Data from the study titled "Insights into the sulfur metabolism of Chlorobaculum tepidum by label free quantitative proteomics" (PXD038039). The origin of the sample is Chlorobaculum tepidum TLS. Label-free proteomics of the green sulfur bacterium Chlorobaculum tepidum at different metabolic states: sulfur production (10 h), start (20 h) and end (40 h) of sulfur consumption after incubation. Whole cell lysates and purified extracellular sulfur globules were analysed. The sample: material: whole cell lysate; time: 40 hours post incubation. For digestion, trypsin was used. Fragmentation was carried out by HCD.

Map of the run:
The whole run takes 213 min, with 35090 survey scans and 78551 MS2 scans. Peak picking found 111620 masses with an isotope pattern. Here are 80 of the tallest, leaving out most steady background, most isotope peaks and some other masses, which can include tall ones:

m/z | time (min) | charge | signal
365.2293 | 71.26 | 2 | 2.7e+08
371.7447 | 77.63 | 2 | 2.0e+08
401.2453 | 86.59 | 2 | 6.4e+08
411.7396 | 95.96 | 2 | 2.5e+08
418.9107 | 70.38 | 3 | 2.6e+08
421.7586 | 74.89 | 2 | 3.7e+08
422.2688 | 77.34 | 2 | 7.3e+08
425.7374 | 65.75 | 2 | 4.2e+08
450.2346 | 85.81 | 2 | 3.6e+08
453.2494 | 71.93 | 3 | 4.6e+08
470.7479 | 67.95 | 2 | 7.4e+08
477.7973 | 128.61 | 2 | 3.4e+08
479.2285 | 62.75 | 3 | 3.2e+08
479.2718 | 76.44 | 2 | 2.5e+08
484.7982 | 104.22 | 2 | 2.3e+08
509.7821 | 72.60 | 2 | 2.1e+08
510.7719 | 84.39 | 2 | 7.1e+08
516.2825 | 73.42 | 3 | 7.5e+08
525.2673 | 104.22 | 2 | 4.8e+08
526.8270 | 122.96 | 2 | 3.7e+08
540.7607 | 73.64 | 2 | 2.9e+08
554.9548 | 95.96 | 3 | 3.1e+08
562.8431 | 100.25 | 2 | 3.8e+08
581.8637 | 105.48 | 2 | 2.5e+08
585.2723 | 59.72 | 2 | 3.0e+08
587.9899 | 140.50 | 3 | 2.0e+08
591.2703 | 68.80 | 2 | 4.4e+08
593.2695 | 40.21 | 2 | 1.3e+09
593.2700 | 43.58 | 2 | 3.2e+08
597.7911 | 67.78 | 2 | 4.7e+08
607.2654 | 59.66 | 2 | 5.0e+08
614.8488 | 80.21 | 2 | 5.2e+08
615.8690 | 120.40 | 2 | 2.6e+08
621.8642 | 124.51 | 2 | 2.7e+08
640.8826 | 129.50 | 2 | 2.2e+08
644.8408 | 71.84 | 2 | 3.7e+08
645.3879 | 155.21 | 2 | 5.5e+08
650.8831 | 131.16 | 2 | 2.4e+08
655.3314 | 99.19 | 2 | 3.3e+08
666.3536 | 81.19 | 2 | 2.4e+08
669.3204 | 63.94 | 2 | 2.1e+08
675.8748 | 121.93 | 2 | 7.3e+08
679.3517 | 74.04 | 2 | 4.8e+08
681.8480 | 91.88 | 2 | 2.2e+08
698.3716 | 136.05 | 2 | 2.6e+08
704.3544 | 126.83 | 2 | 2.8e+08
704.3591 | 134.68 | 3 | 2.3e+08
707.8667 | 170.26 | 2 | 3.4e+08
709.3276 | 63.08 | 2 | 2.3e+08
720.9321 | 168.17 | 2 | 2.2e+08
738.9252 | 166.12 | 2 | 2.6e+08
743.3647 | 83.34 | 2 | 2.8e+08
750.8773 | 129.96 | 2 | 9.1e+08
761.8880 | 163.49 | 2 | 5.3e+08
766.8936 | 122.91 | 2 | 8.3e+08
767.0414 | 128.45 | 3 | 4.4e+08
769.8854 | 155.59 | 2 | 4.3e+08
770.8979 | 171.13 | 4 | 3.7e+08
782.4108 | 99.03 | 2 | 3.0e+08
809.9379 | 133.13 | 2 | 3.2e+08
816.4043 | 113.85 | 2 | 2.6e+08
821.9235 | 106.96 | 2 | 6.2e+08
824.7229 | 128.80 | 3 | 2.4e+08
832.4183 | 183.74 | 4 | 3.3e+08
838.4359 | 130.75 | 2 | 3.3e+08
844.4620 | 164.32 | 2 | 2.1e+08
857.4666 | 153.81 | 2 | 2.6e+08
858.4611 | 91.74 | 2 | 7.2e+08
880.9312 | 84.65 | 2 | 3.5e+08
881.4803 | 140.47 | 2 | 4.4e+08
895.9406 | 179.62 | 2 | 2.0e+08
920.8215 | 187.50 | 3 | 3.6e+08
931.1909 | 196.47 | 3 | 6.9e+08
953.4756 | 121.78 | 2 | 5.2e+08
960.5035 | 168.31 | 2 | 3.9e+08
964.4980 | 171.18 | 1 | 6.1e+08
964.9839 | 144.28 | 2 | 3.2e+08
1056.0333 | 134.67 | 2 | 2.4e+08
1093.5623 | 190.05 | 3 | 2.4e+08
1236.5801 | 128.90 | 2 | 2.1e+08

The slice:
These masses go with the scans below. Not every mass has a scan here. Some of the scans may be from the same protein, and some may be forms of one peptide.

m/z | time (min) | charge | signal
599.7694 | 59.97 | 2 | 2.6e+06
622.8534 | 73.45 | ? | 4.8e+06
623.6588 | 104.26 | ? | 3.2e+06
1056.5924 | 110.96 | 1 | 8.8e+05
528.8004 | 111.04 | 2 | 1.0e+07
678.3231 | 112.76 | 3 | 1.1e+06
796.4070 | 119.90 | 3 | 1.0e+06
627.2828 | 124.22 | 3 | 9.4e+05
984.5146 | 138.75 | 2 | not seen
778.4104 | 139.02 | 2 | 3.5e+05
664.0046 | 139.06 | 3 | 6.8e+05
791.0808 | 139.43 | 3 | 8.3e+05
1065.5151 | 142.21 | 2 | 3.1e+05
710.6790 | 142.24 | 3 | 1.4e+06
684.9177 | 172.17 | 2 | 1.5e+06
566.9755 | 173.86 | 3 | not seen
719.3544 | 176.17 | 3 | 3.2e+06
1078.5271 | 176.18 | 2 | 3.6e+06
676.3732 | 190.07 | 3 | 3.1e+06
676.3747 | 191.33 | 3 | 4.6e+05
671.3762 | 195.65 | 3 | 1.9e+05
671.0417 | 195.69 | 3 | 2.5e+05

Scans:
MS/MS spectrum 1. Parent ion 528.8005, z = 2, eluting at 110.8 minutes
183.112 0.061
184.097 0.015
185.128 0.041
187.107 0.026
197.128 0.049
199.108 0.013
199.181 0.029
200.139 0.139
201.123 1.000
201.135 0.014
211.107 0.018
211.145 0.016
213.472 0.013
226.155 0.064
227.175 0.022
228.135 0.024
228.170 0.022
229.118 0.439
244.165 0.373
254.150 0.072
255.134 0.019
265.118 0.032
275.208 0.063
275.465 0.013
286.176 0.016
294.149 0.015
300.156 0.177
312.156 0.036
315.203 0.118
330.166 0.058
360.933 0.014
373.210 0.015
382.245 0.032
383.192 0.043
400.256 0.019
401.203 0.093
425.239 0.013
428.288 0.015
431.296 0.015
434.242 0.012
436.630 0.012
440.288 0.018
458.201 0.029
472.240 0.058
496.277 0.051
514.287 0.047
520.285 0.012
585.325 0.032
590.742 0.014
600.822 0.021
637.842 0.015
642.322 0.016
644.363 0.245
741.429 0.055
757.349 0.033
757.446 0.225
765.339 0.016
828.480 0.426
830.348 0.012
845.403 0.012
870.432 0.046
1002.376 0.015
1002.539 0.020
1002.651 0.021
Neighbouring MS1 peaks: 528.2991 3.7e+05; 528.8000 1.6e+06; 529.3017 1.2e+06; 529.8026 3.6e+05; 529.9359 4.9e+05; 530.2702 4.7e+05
Top hit: DLAIDTLAPK 0.98
From: Molybdenum cofactor biosynthesis bifunctional protein (moaCB, P59014)
Peak annotations: y(2) 244.165 | y(3) 315.203 | y(4) 428.288 | y(6) 644.363 | y(7) 757.446 | y(8) 828.480 | b(2) 229.118 | b(3) 300.156 | y(2)-H2O 226.155 | b(2)-H2O 211.107 | a(2) 201.123 | precursor-NH3 2+ 520.285 | int LA 185.128 | int TLA 286.176 | int IDT-H2O 312.156 | int IDT 330.166 | int AIDT 401.203

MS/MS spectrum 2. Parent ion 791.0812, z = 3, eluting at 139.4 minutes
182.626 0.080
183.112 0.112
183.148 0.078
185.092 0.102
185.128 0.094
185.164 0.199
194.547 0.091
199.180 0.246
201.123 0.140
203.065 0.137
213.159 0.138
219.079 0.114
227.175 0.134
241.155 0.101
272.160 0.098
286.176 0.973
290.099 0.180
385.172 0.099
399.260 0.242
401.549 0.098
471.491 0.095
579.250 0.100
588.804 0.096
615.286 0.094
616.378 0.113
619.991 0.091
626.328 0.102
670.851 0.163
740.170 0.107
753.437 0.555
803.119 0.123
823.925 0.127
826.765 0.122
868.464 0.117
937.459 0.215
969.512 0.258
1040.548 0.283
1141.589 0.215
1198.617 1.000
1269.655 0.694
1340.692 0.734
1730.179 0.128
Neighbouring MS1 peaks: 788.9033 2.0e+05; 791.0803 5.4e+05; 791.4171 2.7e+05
Top hit: TAILVMSDSIAAGTATDHSGAILR 0.99
From: Molybdenum cofactor biosynthesis bifunctional protein (moaCB, P59014)
Peak annotations: y(6) 616.378 | y(7) 753.437 | y(8) 868.464 | y(9) 969.512 | y(10) 1040.548 | y(11) 1141.589 | y(12) 1198.617 | y(13) 1269.655 | y(14) 1340.692 | y(14) 2+ 670.851 | y(19) 2+ 937.459 | b(3) 286.176 | b(4) 399.260 | y(13)-H2O 2+ 626.328 | int SI-H2O 183.112 | int AI 185.128 | int LV-CO 185.164 | int IL-CO 199.180 | int SI 201.123 | int SD 203.065 | int LV 213.159 | int MS 219.079 | int IL 227.175 | int SIA 272.160 | int SDS 290.099

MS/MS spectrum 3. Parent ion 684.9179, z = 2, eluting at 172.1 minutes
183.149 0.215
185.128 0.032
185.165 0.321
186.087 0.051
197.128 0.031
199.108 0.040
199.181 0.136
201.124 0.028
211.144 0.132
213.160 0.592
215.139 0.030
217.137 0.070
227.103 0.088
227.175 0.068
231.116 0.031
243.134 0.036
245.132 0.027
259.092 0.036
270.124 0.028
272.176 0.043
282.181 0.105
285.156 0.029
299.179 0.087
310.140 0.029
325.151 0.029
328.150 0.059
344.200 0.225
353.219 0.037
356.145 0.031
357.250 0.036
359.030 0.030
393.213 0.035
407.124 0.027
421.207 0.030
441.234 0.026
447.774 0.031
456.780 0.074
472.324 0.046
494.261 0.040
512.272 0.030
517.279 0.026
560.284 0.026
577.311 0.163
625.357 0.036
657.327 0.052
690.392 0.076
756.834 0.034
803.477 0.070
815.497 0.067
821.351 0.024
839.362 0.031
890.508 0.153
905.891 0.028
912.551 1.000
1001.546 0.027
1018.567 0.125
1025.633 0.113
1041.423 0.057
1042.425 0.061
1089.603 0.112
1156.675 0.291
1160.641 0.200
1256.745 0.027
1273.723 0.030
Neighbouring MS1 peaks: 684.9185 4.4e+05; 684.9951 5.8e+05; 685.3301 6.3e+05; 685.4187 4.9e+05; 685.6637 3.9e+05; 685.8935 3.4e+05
Top hit: IVMLPETIALLR 0.90
From: Molybdenum cofactor biosynthesis bifunctional protein (moaCB, P59014)
Peak annotations: y(4) 472.324 | y(7) 815.497 | y(8) 912.551 | y(8) 2+ 456.780 | y(9) 1025.633 | y(10) 1156.675 | b(2) 213.160 | b(3) 344.200 | y(8)-H2O 2+ 447.774 | a(2) 185.165 | int LP-CO 183.149 | int IA 185.128 | int TI-H2O 197.128 | int PE-CO 199.108 | int LL-CO 199.181 | int LP 211.144 | int TI 215.139 | int ML-CO 217.137 | int PE 227.103 | int LL 227.175 | int VM 231.116 | int ML 245.132 | int PET-H2O 310.140 | int PET 328.150 | int LPET 441.234 | int PETIA 512.272 | int PETIAL 625.357

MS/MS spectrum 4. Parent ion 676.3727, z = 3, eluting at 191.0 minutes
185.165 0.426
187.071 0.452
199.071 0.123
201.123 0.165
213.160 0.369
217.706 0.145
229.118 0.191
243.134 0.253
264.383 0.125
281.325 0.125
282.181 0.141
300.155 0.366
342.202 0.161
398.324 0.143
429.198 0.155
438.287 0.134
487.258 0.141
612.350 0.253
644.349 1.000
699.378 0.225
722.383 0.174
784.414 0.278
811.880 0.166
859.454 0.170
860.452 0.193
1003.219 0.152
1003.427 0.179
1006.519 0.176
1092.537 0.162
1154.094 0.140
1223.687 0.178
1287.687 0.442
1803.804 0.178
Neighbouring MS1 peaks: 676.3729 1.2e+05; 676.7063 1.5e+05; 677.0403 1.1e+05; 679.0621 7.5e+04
Top hit: DALEVLVPAIFHAFPM(ox)LK 0.90
From: Molybdenum cofactor biosynthesis bifunctional protein (moaCB, P59014)
Peak annotations: y(6) 722.383 | y(7) 859.454 | y(8) 1006.519 | y(11) 1287.687 | y(11) 2+ 644.349 | b(2) 187.071 | b(3) 300.155 | b(4) 429.198 | y(4)-NH3 487.258 | y(11)-CH4SO 1223.687 | y(11)-CH4SO 2+ 612.350 | int VL-CO 185.165 | int EV-CO 201.123 | int VL 213.160 | int EV 229.118 | int LE 243.134 | int PAI 282.181 | int LEV 342.202

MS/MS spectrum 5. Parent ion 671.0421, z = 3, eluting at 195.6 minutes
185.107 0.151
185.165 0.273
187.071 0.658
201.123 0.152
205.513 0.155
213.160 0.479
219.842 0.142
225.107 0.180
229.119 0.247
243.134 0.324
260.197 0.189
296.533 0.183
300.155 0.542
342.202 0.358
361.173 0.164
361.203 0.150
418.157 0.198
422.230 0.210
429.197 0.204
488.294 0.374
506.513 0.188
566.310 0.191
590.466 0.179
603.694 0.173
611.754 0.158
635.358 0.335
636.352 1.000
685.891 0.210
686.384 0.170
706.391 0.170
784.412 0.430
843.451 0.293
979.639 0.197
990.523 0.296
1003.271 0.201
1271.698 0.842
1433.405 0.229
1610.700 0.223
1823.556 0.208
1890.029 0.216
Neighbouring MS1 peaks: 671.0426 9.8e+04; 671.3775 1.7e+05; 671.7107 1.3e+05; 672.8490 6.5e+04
Compared with scan 4, this peptide measures about 15.99 Da lighter. Shared peaks include that scan's b(2), b(3) and b(4). Shifted by that mass, divided by the ion's charge: that scan's y(6) to 706.391, y(7) to 843.451, y(8) to 990.523, y(11) to 1271.698, y(11) 2+ to 636.352.
Top hit: DALEVLVPAIFHAFPMLK 0.99
From: Molybdenum cofactor biosynthesis bifunctional protein (moaCB, P59014)
Peak annotations: y(2) 260.197 | y(4) 488.294 | y(5) 635.358 | y(6) 706.391 | y(7) 843.451 | y(7) 2+ 422.230 | y(8) 990.523 | y(11) 1271.698 | y(11) 2+ 636.352 | y(12) 2+ 685.891 | b(2) 187.071 | b(3) 300.155 | b(4) 429.197 | int VL-CO 185.165 | int EV-CO 201.123 | int VL 213.160 | int EV 229.119 | int LE 243.134 | int LEV 342.202 | int PAIFH 566.310

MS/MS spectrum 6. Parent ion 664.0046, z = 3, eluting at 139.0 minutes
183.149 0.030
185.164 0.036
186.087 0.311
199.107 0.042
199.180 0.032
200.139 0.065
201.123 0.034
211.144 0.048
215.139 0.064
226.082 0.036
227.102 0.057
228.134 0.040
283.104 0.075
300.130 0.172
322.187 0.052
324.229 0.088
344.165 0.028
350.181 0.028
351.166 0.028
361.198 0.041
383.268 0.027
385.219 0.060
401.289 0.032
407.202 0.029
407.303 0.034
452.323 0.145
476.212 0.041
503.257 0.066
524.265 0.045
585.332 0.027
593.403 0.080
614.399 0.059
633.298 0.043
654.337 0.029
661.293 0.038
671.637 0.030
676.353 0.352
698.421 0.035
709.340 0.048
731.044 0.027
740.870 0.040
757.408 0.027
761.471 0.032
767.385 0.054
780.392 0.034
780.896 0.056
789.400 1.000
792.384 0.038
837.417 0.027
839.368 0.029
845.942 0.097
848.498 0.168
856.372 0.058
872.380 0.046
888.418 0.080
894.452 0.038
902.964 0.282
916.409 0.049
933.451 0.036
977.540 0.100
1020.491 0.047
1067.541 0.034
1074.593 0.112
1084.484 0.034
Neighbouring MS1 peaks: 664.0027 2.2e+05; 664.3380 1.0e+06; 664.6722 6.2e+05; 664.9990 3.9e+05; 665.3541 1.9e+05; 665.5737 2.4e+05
Top hit: GQNLPEPGTPESFNVLIR plus a sodium ion in place of a proton (+21.982 Da), site not determined 0.90
From: DNA-directed RNA polymerase subunit beta (rpoB, Q8KG15)
Peak annotations: y(3) 401.289 | y(5) 614.399 | y(6) 761.471 | y(7) 848.498 | y(8) 977.540 | y(9) 1074.593 | y(13) 2+ 740.870 | y(14) 2+ 789.400 | y(15) 2+ 845.942 | y(16) 2+ 902.964 | b(2) 186.087 | b(3) 300.130 | b(6) 661.293 | b(9) 916.409 | y(14)-H2O 2+ 780.392 | y(16)-NH3 2+ 894.452 | b(3)-NH3 283.104 | a(6) 633.298 | a(9) 888.418 | int LP-CO 183.149 | int TP 199.107 | int NL-CO 200.139 | int LP 211.144 | int PE 227.102 | int NL 228.134 | int NLPE(na) 476.212 | y(14)-H2O 2+ isotope 780.896

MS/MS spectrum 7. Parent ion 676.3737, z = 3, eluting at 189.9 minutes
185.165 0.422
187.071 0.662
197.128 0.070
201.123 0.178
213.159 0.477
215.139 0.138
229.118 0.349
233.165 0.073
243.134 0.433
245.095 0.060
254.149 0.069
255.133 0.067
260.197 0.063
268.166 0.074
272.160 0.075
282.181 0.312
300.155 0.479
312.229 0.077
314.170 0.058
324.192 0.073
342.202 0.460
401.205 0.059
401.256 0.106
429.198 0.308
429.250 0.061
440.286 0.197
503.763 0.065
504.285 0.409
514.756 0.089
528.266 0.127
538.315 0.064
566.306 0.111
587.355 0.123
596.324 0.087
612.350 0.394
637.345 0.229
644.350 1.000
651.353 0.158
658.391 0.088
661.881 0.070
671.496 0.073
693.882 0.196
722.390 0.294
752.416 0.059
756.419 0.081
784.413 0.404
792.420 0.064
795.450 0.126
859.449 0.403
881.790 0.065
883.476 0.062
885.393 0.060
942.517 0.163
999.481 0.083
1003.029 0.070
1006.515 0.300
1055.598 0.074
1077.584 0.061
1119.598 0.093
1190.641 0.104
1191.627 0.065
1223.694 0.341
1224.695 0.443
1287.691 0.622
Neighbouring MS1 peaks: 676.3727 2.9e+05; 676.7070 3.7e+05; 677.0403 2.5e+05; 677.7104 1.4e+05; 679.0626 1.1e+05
The same precursor as scan 4. Shared peaks include that scan's b(2), b(3), b(4), y(6), y(7), y(8), y(11) and y(11) 2+.
Top hit: DALEVLVPAIFHAFPM(ox)LK 0.99
From: Molybdenum cofactor biosynthesis bifunctional protein (moaCB, P59014)
Peak annotations: y(2) 260.197 | y(4) 504.285 | y(5) 651.353 | y(6) 722.390 | y(7) 859.449 | y(8) 1006.515 | y(8) 2+ 503.763 | y(9) 1119.598 | y(10) 1190.641 | y(11) 1287.691 | y(11) 2+ 644.350 | y(12) 2+ 693.882 | b(2) 187.071 | b(3) 300.155 | b(4) 429.198 | b(5) 528.266 | y(4)-CH4SO 440.286 | y(5)-CH4SO 587.355 | y(6)-CH4SO 658.391 | y(7)-CH4SO 795.450 | y(8)-CH4SO 942.517 | y(9)-CH4SO 1055.598 | y(11)-CH4SO 1223.694 | y(11)-CH4SO 2+ 612.350 | y(12)-CH4SO 2+ 661.881 | a(3) 272.160 | a(4) 401.205 | int VL-CO 185.165 | int VP 197.128 | int EV-CO 201.123 | int VL 213.159 | int LE-CO 215.139 | int EV 229.118 | int LE 243.134 | int PM(ox) 245.095 | int VPA 268.166 | int PAI 282.181 | int VLV 312.229 | int ALE 314.170 | int LEV-H2O 324.192 | int LEV 342.202 | int PAIF 429.250 | int PAIFH 566.306 | int PAIFHA 637.345 | y(11)-CH4SO isotope 1224.695

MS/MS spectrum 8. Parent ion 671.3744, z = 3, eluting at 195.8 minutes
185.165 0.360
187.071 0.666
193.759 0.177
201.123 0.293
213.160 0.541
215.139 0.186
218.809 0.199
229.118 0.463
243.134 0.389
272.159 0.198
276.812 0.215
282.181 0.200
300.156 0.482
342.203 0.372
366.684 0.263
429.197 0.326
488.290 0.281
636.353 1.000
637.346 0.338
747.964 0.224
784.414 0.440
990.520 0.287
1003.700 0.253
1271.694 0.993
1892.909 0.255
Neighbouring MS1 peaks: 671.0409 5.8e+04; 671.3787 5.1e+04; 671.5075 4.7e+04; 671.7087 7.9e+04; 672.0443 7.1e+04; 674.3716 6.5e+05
Top hit: DALEVLVPAIFHAFPMLK isolated at M+1 0.90
From: Molybdenum cofactor biosynthesis bifunctional protein (moaCB, P59014)
Peak annotations: y(4) 488.290 | y(8) 990.520 | y(11) 1271.694 | y(11) 2+ 636.353 | b(2) 187.071 | b(3) 300.156 | b(4) 429.197 | a(3) 272.159 | int VL-CO 185.165 | int EV-CO 201.123 | int VL 213.160 | int LE-CO 215.139 | int EV 229.118 | int LE 243.134 | int PAI 282.181 | int LEV 342.203 | int PAIFHA 637.346

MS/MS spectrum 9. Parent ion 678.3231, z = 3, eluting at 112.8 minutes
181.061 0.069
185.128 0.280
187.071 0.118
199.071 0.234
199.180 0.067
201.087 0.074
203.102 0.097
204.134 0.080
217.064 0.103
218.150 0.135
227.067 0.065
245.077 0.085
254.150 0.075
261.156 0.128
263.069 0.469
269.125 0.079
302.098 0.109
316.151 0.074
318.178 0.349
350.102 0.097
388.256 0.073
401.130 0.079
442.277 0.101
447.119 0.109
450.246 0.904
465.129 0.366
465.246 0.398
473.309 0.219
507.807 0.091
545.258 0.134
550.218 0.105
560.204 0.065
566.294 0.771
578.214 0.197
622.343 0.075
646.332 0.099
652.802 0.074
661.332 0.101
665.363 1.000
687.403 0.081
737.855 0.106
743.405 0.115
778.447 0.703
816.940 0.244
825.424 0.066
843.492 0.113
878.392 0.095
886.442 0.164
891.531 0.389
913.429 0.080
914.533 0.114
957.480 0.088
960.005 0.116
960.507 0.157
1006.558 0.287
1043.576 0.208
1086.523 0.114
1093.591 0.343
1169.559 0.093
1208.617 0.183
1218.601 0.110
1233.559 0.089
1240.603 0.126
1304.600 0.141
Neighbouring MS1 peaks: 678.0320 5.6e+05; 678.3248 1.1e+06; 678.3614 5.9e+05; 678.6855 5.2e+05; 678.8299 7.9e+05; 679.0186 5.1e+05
Top hit: not identified
A peptide near this m/z would explain some peaks: M(ox)DSDLIVTFGGGK [z=2] - y(2) 204.134 | y(3) 261.156 | b(2) 263.069 | y(4) 318.178 | b(3) 350.102 | b(4) 465.129 | y(5) 465.246 | y(6) 566.294 | b(5) 578.214 | y(7) 665.363 | y(8) 778.447 | y(9) 891.531 | y(10) 1006.558 | y(11) 1093.591 | y(12) 1208.617

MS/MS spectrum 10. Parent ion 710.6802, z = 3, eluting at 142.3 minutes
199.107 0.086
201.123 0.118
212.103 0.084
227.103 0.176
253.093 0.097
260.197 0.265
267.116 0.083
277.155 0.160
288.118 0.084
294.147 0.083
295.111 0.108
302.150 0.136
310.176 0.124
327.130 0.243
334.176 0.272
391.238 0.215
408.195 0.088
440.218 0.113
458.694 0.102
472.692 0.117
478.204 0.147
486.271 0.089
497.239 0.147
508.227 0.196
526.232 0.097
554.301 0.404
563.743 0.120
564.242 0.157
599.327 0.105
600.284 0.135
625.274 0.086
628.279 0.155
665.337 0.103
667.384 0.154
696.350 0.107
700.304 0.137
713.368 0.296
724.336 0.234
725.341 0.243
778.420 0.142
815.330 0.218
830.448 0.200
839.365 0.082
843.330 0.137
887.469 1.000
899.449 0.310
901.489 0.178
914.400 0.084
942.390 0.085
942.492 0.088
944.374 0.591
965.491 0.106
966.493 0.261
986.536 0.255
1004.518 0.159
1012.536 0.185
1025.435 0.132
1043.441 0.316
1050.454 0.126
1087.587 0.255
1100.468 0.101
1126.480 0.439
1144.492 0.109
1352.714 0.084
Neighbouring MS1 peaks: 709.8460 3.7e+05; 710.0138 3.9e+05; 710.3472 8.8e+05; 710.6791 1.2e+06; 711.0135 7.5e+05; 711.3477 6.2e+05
Top hit: TGEQFHDEVTVGYIYMLK 0.99
From: DNA-directed RNA polymerase subunit beta (rpoB, Q8KG15)
Peak annotations: y(2) 260.197 | y(3) 391.238 | y(4) 554.301 | y(5) 667.384 | y(6) 830.448 | y(7) 887.469 | y(8) 986.536 | y(9) 1087.587 | b(3) 288.118 | b(6) 700.304 | b(7) 815.330 | b(8) 944.374 | b(8) 2+ 472.692 | b(9) 1043.441 | b(10) 1144.492 | b(9)-H2O 1025.435 | b(10)-H2O 1126.480 | b(10)-H2O 2+ 563.743 | int VT 201.123 | int HD 253.093 | int YM-CO 267.116 | int YI 277.155 | int YM 295.111 | int GYI 334.176 | int IYM 408.195 | int YIY 440.218 | int GYIY 497.239 | b(10)-H2O 2+ isotope 564.242

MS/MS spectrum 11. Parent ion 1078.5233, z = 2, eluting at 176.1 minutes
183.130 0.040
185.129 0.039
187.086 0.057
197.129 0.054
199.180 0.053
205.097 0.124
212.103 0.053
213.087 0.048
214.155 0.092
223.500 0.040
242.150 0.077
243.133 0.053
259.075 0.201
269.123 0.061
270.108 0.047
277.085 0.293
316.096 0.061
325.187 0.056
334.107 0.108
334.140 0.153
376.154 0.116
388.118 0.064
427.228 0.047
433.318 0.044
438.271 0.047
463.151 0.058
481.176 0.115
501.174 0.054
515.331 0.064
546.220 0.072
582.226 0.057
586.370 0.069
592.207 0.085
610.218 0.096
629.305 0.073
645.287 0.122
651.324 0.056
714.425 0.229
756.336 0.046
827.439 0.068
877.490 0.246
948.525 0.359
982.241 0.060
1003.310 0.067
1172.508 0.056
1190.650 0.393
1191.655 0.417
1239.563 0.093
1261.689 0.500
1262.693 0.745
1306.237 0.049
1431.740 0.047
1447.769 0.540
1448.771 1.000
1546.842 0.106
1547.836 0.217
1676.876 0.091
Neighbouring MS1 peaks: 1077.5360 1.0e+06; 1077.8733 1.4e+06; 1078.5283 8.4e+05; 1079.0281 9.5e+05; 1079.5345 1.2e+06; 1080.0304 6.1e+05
Top hit: FGEM(ox)EVWALEAYGAANILR 0.99
From: DNA-directed RNA polymerase subunit beta (rpoB, Q8KG15)
Peak annotations: y(4) 515.331 | y(5) 586.370 | y(7) 714.425 | y(8) 877.490 | y(9) 948.525 | y(11) 1190.650 | y(12) 1261.689 | y(13) 1447.769 | y(14) 1546.842 | b(2) 205.097 | b(3) 334.140 | b(4) 481.176 | b(5) 610.218 | b(2)-H2O 187.086 | b(5)-CH4SO 546.220 | b(5)-H2O 592.207 | b(6)-CH4SO 645.287 | a(5) 582.226 | int GEM(ox)-H2O 316.096 | int GEM(ox) 334.107 | int M(ox)EV 376.154 | int GEM(ox)E 463.151 | y(11) isotope 1191.655 | y(12) isotope 1262.693

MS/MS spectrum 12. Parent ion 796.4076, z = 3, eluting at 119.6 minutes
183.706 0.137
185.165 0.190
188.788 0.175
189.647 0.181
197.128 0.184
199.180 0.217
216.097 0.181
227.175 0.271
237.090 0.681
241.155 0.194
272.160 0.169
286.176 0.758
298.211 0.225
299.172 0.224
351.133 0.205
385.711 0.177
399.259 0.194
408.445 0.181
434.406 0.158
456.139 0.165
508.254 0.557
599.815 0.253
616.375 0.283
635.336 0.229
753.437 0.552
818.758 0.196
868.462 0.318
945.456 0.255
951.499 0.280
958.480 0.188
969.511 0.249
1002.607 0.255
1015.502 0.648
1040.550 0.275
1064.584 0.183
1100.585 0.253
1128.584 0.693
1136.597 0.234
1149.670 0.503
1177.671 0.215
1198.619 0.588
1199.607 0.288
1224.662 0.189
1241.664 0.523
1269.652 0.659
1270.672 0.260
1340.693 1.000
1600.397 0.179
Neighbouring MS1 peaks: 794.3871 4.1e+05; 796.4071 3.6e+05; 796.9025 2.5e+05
Relative to scan 2, this peptide measures about 15.98 Da heavier. Recurring here: scan 2's y(6), y(7), y(8), y(9), y(10), y(12), y(13) and y(14). Shifted by that mass, divided by the ion's charge: that scan's y(19) 2+ to 945.456.
Top hit: TAILVM(ox)SDSIAAGTATDHSGAILR 0.90
From: Molybdenum cofactor biosynthesis bifunctional protein (moaCB, P59014)
Peak annotations: y(6) 616.375 | y(7) 753.437 | y(8) 868.462 | y(9) 969.511 | y(10) 1040.550 | y(12) 1198.619 | y(12) 2+ 599.815 | y(13) 1269.652 | y(13) 2+ 635.336 | y(14) 1340.693 | y(19) 2+ 945.456 | b(3) 286.176 | b(4) 399.259 | y(9)-H2O 951.499 | int IL-CO 199.180 | int SGA 216.097 | int IL 227.175 | int SIA 272.160 | int AIL 298.211

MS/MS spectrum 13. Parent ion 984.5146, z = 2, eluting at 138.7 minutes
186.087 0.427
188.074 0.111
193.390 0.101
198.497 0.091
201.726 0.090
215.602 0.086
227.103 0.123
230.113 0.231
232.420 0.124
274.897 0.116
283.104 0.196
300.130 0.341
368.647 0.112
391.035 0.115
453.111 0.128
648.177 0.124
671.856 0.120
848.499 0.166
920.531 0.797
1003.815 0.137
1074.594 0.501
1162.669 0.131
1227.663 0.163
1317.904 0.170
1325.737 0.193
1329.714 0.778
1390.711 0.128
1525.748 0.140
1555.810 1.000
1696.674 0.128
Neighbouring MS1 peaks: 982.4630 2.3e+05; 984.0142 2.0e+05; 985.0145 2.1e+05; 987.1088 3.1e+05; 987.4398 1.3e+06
Against scan 6, this peptide measures about 21.98 Da lighter. Recurring here: scan 6's b(2), b(3), y(7) and y(9).
Top hit: GQNLPEPGTPESFNVLIR 0.90
From: DNA-directed RNA polymerase subunit beta (rpoB, Q8KG15)
Peak annotations: y(7) 848.499 | y(9) 1074.594 | y(12) 1329.714 | y(14) 1555.810 | b(2) 186.087 | b(3) 300.130 | b(3)-NH3 283.104 | int PE 227.103

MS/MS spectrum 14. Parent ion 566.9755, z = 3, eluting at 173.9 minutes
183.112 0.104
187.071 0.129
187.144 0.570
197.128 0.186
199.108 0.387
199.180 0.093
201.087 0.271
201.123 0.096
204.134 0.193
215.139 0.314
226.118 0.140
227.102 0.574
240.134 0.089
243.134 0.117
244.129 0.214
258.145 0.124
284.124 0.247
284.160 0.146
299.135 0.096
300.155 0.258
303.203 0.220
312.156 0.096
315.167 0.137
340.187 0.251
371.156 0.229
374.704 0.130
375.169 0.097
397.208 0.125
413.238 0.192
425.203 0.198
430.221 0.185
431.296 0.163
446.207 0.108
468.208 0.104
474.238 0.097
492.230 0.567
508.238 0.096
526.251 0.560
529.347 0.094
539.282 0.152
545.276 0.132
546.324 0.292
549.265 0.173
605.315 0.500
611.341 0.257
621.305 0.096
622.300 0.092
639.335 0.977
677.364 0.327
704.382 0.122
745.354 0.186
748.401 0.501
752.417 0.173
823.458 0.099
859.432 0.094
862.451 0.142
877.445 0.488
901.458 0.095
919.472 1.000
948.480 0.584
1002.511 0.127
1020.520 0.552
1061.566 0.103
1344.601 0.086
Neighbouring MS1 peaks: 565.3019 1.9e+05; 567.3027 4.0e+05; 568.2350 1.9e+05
Top hit: VEAPDKPITINM(ox)NIK 0.60; none of these 0.40
From: Lipoprotein (CT1723, Q8KBR1), if the peptide is right
Peak annotations: y(6) 748.401 | y(6) 2+ 374.704 | b(3) 300.155 | b(4) 397.208 | b(6)-NH3 2+ 312.156 | a(2) 201.123

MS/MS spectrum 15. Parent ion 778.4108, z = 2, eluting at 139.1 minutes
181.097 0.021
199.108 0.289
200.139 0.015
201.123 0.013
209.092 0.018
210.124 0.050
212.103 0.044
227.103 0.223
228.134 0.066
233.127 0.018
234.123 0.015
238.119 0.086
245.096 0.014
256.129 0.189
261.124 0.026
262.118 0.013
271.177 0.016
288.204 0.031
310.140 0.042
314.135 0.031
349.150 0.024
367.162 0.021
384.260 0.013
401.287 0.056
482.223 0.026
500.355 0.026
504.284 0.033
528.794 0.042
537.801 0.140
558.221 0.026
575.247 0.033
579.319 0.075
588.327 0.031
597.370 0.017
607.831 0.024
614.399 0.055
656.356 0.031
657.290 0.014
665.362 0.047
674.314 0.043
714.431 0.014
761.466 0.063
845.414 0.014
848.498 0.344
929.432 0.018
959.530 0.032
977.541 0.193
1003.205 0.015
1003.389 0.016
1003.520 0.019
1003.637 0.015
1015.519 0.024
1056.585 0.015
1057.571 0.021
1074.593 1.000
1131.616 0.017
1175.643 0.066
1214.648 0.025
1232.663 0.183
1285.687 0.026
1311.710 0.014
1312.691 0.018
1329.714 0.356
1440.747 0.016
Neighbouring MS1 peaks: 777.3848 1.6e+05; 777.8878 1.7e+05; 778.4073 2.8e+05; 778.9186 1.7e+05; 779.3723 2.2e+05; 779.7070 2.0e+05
Relative to scan 13, this peptide measures about 412.21 Da lighter. Shared peaks include that scan's y(7), y(9) and y(12).
Top hit: PEPGTPESFNVLIR 0.99
From: DNA-directed RNA polymerase subunit beta (rpoB, Q8KG15)
Peak annotations: y(2) 288.204 | y(3) 401.287 | y(4) 500.355 | y(5) 614.399 | y(6) 761.466 | y(7) 848.498 | y(8) 977.541 | y(9) 1074.593 | y(9) 2+ 537.801 | y(10) 1175.643 | y(10) 2+ 588.327 | y(11) 1232.663 | y(12) 1329.714 | y(12) 2+ 665.362 | b(2) 227.103 | b(5) 482.223 | y(2)-NH3 271.177 | y(3)-NH3 384.260 | y(5)-NH3 597.370 | y(8)-H2O 959.530 | y(9)-H2O 1056.585 | y(9)-NH3 1057.571 | y(9)-H2O 2+ 528.794 | y(10)-H2O 2+ 579.319 | y(11)-H2O 1214.648 | y(11)-H2O 2+ 607.831 | y(12)-H2O 1311.710 | y(12)-NH3 1312.691 | y(12)-H2O 2+ 656.356 | y(13)-H2O 1440.747 | b(2)-H2O 209.092 | a(2) 199.108 | int FN-CO 234.123 | int PGT-H2O 238.119 | int PGT 256.129 | int FN 262.118 | int PES 314.135 | int SFN 349.150 | int PESFN 575.247 | int PESFNV 674.314

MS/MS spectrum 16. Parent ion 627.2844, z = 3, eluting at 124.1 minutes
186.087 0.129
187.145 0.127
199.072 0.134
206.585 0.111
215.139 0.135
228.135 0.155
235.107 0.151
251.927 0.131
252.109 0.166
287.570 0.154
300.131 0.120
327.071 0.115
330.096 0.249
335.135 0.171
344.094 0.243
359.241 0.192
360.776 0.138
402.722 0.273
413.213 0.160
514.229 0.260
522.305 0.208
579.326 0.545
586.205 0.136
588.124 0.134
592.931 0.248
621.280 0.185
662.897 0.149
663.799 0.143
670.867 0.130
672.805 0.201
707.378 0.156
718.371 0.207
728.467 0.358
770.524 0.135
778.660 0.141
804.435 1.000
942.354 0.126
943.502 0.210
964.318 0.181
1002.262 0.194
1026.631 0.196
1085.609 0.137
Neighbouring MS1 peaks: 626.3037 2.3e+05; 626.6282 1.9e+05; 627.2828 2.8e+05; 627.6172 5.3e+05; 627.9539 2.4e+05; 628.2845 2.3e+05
Top hit: no confident match

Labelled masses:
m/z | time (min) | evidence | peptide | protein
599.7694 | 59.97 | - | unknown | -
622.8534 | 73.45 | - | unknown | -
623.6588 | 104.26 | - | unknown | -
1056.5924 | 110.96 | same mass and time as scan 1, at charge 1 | DLAIDTLAPK | moaCB
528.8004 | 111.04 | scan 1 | DLAIDTLAPK | moaCB
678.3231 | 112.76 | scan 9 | unknown | -
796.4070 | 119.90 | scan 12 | TAILVM(ox)SDSIAAGTATDHSGAILR | moaCB
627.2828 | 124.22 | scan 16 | unknown | -
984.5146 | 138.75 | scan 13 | GQNLPEPGTPESFNVLIR | rpoB
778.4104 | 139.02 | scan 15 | PEPGTPESFNVLIR | rpoB
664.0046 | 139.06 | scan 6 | GQNLPEPGTPESFNVLIR with a sodium ion in place of a proton (+21.982 Da); the site is not settled | rpoB
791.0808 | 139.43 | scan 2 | TAILVMSDSIAAGTATDHSGAILR | moaCB
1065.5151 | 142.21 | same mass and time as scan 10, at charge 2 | TGEQFHDEVTVGYIYMLK | rpoB
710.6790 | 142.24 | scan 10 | TGEQFHDEVTVGYIYMLK | rpoB
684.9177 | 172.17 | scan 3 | IVMLPETIALLR | moaCB
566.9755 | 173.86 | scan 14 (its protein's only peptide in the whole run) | VEAPDKPITINM(ox)NIK (uncertain) | Lipoprotein (Q8KBR1), if the peptide is right (rests on one peptide)
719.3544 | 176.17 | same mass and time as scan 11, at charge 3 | FGEM(ox)EVWALEAYGAANILR | rpoB
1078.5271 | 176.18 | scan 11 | FGEM(ox)EVWALEAYGAANILR | rpoB
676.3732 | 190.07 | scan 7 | DALEVLVPAIFHAFPM(ox)LK | moaCB
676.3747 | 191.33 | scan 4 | DALEVLVPAIFHAFPM(ox)LK | moaCB
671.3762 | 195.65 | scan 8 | DALEVLVPAIFHAFPMLK isolated at M+1 | moaCB
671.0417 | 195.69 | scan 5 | DALEVLVPAIFHAFPMLK | moaCB

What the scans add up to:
- Scans 1, 2, 3, 4, 5, 7, 8 and 12: 4 peptides of Molybdenum cofactor biosynthesis bifunctional protein (moaCB, P59014). These scans cover residues 33-44, 158-181, 231-240 and 290-307 of its 312 residues.
- Scans 6, 10, 11, 13 and 15: 4 peptides of DNA-directed RNA polymerase subunit beta (rpoB, Q8KG15). These scans cover residues 1176-1193, 1229-1247 and 1270-1287 of its 1303 residues.